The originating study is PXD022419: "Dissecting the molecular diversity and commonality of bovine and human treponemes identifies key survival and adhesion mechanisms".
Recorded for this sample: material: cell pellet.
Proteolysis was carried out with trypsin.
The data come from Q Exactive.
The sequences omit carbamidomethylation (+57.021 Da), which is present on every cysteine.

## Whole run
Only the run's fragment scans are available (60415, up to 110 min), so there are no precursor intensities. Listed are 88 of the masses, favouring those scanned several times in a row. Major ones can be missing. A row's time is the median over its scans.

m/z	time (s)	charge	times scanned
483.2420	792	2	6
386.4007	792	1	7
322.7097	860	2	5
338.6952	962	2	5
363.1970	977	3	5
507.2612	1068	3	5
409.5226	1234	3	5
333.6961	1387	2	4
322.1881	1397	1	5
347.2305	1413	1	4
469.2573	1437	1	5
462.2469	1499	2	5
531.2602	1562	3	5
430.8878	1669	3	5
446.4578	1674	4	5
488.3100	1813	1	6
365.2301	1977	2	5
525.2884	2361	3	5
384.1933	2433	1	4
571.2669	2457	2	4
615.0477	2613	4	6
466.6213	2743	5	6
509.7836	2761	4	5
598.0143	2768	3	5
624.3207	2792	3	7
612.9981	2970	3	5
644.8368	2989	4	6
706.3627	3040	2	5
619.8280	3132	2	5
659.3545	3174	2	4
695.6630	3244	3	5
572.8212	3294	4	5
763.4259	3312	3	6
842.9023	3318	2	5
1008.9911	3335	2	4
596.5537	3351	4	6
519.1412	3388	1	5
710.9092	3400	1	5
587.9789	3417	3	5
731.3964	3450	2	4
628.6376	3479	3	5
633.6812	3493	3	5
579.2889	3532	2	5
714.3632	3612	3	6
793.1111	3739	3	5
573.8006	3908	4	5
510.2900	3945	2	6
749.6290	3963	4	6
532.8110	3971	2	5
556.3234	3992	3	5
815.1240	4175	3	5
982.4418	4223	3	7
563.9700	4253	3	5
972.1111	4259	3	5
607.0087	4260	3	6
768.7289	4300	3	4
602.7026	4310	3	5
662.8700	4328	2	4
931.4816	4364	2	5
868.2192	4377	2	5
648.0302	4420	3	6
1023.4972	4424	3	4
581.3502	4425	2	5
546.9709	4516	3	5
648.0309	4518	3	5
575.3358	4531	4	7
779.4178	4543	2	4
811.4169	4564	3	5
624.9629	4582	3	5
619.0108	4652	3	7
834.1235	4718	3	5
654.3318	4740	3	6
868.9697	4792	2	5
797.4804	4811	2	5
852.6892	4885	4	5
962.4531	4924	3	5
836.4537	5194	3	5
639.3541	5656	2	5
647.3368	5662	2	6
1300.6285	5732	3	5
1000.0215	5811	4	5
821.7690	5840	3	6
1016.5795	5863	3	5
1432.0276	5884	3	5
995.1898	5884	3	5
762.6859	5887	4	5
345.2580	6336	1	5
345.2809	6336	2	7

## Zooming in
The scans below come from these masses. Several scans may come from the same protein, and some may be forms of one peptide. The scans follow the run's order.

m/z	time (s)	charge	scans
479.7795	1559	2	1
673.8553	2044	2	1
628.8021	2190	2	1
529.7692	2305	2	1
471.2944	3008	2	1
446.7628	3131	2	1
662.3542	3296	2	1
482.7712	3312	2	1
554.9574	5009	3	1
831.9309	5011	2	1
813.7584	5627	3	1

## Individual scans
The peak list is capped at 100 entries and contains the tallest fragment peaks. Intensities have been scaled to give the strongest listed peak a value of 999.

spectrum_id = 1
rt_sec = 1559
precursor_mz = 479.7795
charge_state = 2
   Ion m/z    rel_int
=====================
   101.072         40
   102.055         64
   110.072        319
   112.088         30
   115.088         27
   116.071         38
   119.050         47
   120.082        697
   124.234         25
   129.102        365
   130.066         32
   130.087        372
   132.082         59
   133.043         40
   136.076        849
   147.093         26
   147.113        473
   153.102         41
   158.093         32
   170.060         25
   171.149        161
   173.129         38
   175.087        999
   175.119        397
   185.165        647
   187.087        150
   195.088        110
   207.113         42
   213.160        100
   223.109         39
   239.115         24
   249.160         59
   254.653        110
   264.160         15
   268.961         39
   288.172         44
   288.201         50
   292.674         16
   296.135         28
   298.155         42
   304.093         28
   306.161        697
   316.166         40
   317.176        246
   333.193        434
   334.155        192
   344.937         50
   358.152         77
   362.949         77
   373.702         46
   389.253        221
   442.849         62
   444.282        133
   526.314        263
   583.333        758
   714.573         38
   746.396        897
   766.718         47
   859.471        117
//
Sequence: VLYGHTLR, probability 0.99
Source protein: ABC transporter permease (FUT82_05590, A0A0B7H2G6, Treponema phagedenis)
Peak identities: y(1) 175.119 | y(2) 288.201 | y(3) 389.253 | y(4) 526.314 | y(5) 583.333 | y(6) 746.396 | y(6)^2+ 373.702 | y(7) 859.471 | b(2) 213.160 | y(1)-NH3 158.093 | y(4)-H2O^2+ 254.653 | a(2) 185.165 | int GH 195.088 | int HT 239.115 | int GHT 296.135 | int YGH 358.152 | Imm-H 110.072 | Imm-R-NH3 112.088 | Imm-Y 136.076

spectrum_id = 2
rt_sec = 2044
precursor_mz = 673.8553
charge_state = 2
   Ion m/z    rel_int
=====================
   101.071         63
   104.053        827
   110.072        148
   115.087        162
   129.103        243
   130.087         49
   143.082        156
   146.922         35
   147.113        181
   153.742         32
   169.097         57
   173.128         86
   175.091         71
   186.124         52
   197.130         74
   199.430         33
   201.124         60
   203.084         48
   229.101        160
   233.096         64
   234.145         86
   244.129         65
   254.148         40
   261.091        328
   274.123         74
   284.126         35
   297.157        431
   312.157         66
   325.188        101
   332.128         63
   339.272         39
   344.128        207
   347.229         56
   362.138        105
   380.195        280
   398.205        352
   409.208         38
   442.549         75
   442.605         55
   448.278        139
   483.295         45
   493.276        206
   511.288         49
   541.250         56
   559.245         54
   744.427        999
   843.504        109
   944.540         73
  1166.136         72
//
Sequence: AAMETVPAQTISK, probability 0.99
Source protein: Uncharacterized protein (FUT82_00250, A0A0B7H3D7, Treponema phagedenis)
Peak identities: y(1) 147.113 | y(2) 234.145 | y(3) 347.229 | y(4) 448.278 | y(7) 744.427 | y(9) 944.540 | b(2) 143.082 | b(3) 274.123 | y(1)-H2O 129.103 | y(1)-NH3 130.087 | a(2) 115.087 | int PA 169.097 | int TV-CO 173.128 | int AM-CO 175.091 | int VP 197.130 | int TV 201.124 | int AM 203.084 | int ME-CO 233.096 | int ME 261.091 | int PAQ 297.157 | int AME 332.128 | int MET-H2O 344.128 | int MET 362.138 | int PAQT 398.205 | int PAQTI 511.288 | Imm-Q 101.071 | Imm-M 104.053

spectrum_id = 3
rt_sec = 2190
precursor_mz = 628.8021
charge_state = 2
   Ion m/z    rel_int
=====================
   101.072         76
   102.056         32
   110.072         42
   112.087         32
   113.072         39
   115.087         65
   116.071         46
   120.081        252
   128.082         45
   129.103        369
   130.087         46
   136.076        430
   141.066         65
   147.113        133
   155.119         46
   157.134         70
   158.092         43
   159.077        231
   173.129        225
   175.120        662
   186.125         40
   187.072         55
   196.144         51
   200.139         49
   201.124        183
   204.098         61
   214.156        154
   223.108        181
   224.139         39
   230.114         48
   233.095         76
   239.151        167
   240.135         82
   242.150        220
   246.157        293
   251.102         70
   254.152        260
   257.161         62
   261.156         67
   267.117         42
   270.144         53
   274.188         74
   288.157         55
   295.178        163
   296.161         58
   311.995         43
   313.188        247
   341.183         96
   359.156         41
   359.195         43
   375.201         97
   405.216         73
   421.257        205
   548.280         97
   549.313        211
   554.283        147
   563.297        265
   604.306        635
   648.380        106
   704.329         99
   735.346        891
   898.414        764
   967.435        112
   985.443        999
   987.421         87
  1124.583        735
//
Sequence: ASLSYMTQEAR, probability 0.99
Source protein: Uncharacterized protein (FUT82_04795, A0A0B7GXL4, Treponema phagedenis)
Peak identities: y(1) 175.120 | y(2) 246.157 | y(3) 375.201 | y(5) 604.306 | y(6) 735.346 | y(7) 898.414 | y(8) 985.443 | b(2) 159.077 | b(4) 359.195 | y(1)-NH3 158.092 | y(8)-H2O 967.435 | b(2)-H2O 141.066 | b(3)-H2O 254.152 | b(4)-H2O 341.183 | int SL-CO 173.129 | int SL 201.124 | int SY-CO 223.108 | int TQ 230.114 | int MT 233.095 | int SY 251.102 | int SLS-H2O 270.144 | int SLS 288.157 | int TQE 359.156 | Imm-Q 101.072 | Imm-E 102.056 | Imm-R-NH3 112.087 | Imm-Y 136.076

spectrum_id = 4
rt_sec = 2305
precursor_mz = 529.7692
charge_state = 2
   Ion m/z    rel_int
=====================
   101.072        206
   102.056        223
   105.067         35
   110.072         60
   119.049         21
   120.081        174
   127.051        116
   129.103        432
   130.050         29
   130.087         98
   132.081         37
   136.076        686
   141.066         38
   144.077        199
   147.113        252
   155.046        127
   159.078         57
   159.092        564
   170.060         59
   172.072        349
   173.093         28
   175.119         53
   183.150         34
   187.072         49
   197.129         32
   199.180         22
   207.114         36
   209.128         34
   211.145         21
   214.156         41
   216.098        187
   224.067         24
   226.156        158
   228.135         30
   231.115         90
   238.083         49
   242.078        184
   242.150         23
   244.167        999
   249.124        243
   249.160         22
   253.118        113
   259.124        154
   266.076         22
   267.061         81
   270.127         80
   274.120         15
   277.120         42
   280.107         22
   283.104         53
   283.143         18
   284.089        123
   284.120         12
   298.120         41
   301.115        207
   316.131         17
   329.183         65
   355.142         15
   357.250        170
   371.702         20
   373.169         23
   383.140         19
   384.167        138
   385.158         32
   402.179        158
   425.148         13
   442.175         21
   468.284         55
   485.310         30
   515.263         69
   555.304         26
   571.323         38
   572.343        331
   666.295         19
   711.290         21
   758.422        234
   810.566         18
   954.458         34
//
Sequence: TGGWLYFSK, probability 0.35
Source protein: YD repeat-containing protein (TPE_1694, S6A480, Treponema pedis), if the peptide is right
Peak identities: y(1) 147.113 | y(5)^2+ 329.183 | b(2) 159.078 | b(3) 216.098 | b(4) 402.179 | b(5) 515.263 | y(1)-H2O 129.103 | y(1)-NH3 130.087 | b(2)-H2O 141.066 | b(4)-H2O 384.167 | Imm-F 120.081 | Imm-Y 136.076 | Imm-W 159.092

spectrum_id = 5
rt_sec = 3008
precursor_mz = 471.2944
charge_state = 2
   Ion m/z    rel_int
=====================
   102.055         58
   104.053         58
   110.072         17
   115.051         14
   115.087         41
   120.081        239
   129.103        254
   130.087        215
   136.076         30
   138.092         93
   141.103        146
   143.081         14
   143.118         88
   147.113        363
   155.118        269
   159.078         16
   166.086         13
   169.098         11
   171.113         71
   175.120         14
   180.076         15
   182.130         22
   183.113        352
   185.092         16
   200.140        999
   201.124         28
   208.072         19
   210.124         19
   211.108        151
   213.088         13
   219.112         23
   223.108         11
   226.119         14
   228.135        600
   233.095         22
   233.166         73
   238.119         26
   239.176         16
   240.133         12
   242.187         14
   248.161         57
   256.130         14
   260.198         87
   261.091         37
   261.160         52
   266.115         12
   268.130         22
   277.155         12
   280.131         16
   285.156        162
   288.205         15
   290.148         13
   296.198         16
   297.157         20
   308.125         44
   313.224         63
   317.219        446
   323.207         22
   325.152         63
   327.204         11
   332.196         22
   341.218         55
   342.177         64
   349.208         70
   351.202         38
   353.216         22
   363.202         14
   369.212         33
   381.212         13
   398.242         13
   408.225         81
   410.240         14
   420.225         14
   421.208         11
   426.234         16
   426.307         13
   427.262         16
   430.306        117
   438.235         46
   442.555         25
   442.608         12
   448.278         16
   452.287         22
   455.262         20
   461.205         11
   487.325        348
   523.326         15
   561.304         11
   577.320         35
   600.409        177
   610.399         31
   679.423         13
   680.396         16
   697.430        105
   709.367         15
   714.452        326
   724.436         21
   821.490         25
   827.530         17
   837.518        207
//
Sequence: NINLLINK, probability 0.95
Source protein: Uncharacterized protein (TPE_0909, S5ZTC9, Treponema pedis)
Peak identities: y(1) 147.113 | y(4) 487.325 | y(5) 600.409 | y(6) 714.452 | y(7) 827.530 | b(2) 228.135 | b(3) 342.177 | b(4) 455.262 | y(1)-H2O 129.103 | y(1)-NH3 130.087 | y(6)-NH3 697.430 | b(2)-H2O 210.124 | b(2)-NH3 211.108 | b(3)-NH3 325.152 | b(4)-NH3 438.235 | a(2) 200.140 | int INL 341.218
Probably mixed in: LFAAETAMEVTTK (3+), giving y(2) 248.161 | b(2) 261.160 | b(3) 332.196 | y(3) 349.208 | y(4) 448.278 | y(5) 577.320

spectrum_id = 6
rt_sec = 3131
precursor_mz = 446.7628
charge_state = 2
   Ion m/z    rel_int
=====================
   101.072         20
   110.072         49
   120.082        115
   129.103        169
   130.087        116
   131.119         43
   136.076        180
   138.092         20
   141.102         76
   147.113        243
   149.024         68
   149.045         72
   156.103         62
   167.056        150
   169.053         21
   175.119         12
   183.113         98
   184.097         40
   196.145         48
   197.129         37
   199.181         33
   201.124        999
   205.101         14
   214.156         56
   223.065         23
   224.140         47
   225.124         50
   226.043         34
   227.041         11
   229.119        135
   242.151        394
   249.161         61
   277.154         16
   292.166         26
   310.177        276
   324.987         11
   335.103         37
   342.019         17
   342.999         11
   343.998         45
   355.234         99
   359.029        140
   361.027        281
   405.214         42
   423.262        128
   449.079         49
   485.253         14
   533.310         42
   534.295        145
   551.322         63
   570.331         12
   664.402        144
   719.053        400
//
Sequence: DLIQLYK, probability 0.99
Source protein: ABC transporter permease (FUT82_05590, A0A0B7H2G6, Treponema phagedenis)
Peak identities: y(1) 147.113 | y(2) 310.177 | y(3) 423.262 | y(4) 551.322 | y(5) 664.402 | b(2) 229.119 | y(1)-H2O 129.103 | y(1)-NH3 130.087 | y(2)-H2O 292.166 | y(4)-H2O 533.310 | y(4)-NH3 534.295 | a(2) 201.124 | int IQ-CO 214.156 | int IQ 242.151 | int LY-CO 249.161 | int LY 277.154 | int LIQ 355.234 | int QLY 405.214 | Imm-Q 101.072 | Imm-Y 136.076

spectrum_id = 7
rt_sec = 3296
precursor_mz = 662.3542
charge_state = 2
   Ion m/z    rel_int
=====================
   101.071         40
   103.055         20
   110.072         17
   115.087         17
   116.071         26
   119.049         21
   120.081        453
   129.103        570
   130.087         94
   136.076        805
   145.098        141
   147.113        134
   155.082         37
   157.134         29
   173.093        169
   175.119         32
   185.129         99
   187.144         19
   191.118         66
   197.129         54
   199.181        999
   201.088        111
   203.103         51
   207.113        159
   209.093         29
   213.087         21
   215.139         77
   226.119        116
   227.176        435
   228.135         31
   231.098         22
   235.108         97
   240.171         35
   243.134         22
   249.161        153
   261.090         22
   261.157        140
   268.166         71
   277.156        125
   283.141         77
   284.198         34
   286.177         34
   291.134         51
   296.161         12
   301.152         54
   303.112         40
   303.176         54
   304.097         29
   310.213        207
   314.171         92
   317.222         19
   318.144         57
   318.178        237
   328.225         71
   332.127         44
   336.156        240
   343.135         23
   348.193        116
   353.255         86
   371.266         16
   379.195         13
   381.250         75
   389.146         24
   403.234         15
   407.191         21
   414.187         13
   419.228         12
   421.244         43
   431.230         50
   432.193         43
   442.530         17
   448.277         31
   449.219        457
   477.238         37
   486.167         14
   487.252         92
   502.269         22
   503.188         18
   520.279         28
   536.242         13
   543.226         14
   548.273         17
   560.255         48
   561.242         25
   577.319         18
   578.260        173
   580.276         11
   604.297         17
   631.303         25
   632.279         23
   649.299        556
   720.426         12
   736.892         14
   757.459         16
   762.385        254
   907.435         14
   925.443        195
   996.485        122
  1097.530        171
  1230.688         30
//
Sequence: LLTAYIAEMGNK, probability 0.99
Source protein: Uncharacterized protein (FUT82_00250, A0A0B7H3D7, Treponema phagedenis)
Peak identities: y(1) 147.113 | y(2) 261.157 | y(3) 318.178 | y(4) 449.219 | y(5) 578.260 | y(6) 649.299 | y(7) 762.385 | y(8) 925.443 | y(9) 996.485 | y(10) 1097.530 | b(2) 227.176 | b(3) 328.225 | y(1)-H2O 129.103 | y(1)-NH3 130.087 | y(3)-NH3 301.152 | y(4)-NH3 432.193 | y(5)-H2O 560.255 | y(5)-NH3 561.242 | y(6)-NH3 632.279 | y(8)-H2O 907.435 | b(3)-H2O 310.213 | b(4)-H2O 381.250 | a(2) 199.181 | int TA-CO 145.098 | int TA-H2O 155.082 | int IA-CO 157.134 | int TA 173.093 | int IA 185.129 | int LT-CO 187.144 | int LT-H2O 197.129 | int AE 201.088 | int AY-CO 207.113 | int LT 215.139 | int AY 235.108 | int YI-CO 249.161 | int EM 261.090 | int LTA-H2O 268.166 | int YI 277.156 | int LTA 286.177 | int IAE-H2O 296.161 | int MGN 303.112 | int IAE 314.171 | int TAY-H2O 318.144 | int AEM 332.127 | int TAY 336.156 | int AYI 348.193 | int AYIA 419.228 | int YIAE 477.238 | Imm-Y 136.076

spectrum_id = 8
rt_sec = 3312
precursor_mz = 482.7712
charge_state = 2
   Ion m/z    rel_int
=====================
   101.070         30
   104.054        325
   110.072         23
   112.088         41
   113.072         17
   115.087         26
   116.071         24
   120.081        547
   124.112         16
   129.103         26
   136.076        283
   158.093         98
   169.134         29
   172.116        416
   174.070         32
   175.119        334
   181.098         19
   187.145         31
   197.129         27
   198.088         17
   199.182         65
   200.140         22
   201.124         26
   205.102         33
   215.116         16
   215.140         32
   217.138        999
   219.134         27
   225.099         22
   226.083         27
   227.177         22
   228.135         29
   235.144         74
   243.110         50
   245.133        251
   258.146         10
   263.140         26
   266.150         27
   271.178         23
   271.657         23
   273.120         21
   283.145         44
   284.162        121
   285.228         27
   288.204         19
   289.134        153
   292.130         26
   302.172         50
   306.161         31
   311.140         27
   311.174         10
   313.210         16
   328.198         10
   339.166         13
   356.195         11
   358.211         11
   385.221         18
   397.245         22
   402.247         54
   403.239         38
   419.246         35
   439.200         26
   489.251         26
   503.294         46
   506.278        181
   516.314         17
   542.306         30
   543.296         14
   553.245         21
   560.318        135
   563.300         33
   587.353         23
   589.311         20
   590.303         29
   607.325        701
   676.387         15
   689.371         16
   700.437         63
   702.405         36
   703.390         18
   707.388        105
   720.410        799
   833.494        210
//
Sequence: MLITSLMR, probability 0.99
Source protein: Uncharacterized protein (FUT82_00250, A0A0B7H3D7, Treponema phagedenis)
Peak identities: y(1) 175.119 | y(2) 306.161 | y(3) 419.246 | y(4) 506.278 | y(5) 607.325 | y(6) 720.410 | y(7) 833.494 | b(2) 245.133 | y(1)-NH3 158.093 | y(2)-NH3 289.134 | y(4)-NH3 489.251 | y(5)-H2O 589.311 | y(5)-NH3 590.303 | y(6)-H2O 702.405 | y(6)-NH3 703.390 | a(2) 217.138 | int IT-CO 187.145 | int IT-H2O 197.129 | int LI-CO 199.182 | int SL 201.124 | int IT 215.140 | int LI 227.177 | int ITS-H2O 284.162 | int ITS 302.172 | Imm-M 104.054 | Imm-R-NH3 112.088
Probably mixed in: FYQNLAFGTGGLR (3+), giving y(2) 288.204 | b(2) 311.140 | y(4) 402.247 | b(3) 439.200 | y(5) 503.294 | b(4) 553.245 | y(6) 560.318 | y(7) 707.388

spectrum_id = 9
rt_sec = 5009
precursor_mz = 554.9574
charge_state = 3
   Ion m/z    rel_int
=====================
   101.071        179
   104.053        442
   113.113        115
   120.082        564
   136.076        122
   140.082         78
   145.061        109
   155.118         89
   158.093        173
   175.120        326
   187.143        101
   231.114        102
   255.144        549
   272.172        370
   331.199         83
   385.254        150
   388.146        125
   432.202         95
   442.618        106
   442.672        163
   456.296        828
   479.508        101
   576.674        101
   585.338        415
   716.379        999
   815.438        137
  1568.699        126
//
Sequence: GSQDVFTIVMEALPR, probability 0.99
Source protein: ABC transporter permease (FUT82_05590, A0A0B7H2G6, Treponema phagedenis)
Peak identities: y(1) 175.120 | y(2) 272.172 | y(3) 385.254 | y(4) 456.296 | y(5) 585.338 | y(6) 716.379 | y(7) 815.438 | b(2) 145.061 | b(4) 388.146 | y(1)-NH3 158.093 | y(2)-NH3 255.144 | int VM 231.114 | Imm-Q 101.071 | Imm-M 104.053 | Imm-F 120.082

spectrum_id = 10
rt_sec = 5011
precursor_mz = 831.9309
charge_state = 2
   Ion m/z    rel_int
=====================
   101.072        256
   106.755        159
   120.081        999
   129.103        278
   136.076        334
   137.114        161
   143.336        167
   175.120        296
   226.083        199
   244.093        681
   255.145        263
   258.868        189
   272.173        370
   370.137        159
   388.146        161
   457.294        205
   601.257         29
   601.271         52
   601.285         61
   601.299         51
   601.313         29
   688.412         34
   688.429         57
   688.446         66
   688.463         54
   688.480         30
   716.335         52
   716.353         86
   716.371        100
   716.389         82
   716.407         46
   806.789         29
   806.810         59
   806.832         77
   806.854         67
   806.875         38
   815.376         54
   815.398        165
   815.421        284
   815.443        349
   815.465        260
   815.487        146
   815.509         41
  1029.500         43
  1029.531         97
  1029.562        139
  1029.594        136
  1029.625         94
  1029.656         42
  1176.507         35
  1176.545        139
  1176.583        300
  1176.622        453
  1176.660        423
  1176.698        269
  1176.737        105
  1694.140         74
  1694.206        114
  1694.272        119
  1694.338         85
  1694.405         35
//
The same neutral mass as scan 9, at another charge and at about the same time. Shared peaks include scan 9's b(4), y(1), y(2), y(6) and y(7).
Sequence: GSQDVFTIVMEALPR, probability 0.99
Source protein: ABC transporter permease (FUT82_05590, A0A0B7H2G6, Treponema phagedenis)
Peak identities: y(1) 175.120 | y(2) 272.173 | y(6) 716.371 | y(7) 815.443 | y(9) 1029.562 | y(10) 1176.660 | b(4) 388.146 | y(2)-NH3 255.145 | b(4)-H2O 370.137 | Imm-Q 101.072 | Imm-F 120.081

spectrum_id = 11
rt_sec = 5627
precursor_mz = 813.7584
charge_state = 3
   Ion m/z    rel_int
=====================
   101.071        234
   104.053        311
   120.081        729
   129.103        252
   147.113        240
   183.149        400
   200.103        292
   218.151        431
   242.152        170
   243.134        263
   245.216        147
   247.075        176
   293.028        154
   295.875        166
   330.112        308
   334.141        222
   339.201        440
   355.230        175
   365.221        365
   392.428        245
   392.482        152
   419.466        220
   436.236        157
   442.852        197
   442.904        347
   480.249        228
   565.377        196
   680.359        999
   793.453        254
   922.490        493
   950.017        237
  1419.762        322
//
Sequence: MDTASFTPLQAAGLLEISLDFAK, probability 0.90
Source protein: Uncharacterized protein (FUT82_00250, A0A0B7H3D7, Treponema phagedenis)
Peak identities: y(1) 147.113 | y(2) 218.151 | y(3) 365.221 | y(4) 480.249 | y(6) 680.359 | y(7) 793.453 | y(8) 922.490 | b(2) 247.075 | y(1)-H2O 129.103 | b(3)-H2O 330.112 | int QA 200.103 | int LQ 242.152 | int LE 243.134 | int DFA 334.141 | Imm-Q 101.071 | Imm-M 104.053 | Imm-F 120.081

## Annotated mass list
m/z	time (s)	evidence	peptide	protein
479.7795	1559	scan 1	VLYGHTLR	ABC transporter permease (A0A0B7H2G6)
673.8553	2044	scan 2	AAMETVPAQTISK	Uncharacterized protein (A0A0B7H3D7)
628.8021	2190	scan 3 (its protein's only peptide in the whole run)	ASLSYMTQEAR	Uncharacterized protein (A0A0B7GXL4) (rests on one peptide)
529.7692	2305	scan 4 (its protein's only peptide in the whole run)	TGGWLYFSK (only a guess)	YD repeat-containing protein (S6A480), if the peptide is right (rests on one peptide)
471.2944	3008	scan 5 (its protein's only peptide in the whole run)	NINLLINK	Uncharacterized protein (S5ZTC9) (rests on one peptide)
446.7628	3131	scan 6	DLIQLYK	ABC transporter permease (A0A0B7H2G6)
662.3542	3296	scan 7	LLTAYIAEMGNK	Uncharacterized protein (A0A0B7H3D7)
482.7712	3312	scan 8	MLITSLMR	Uncharacterized protein (A0A0B7H3D7)
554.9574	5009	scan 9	GSQDVFTIVMEALPR	ABC transporter permease (A0A0B7H2G6)
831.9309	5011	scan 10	GSQDVFTIVMEALPR	ABC transporter permease (A0A0B7H2G6)
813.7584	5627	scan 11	MDTASFTPLQAAGLLEISLDFAK	Uncharacterized protein (A0A0B7H3D7)

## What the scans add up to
- Scans 1, 6, 9 and 10: 3 peptides of ABC transporter permease (FUT82_05590, A0A0B7H2G6, Treponema phagedenis). These scans cover residues 69-75, 107-121 and 255-262 of its 346 residues.
- Scans 2, 7, 8 and 11: 4 peptides of Uncharacterized protein (FUT82_00250, A0A0B7H3D7, Treponema phagedenis). These scans cover residues 251-262, 267-279, 351-373 and 442-449 of its 609 residues.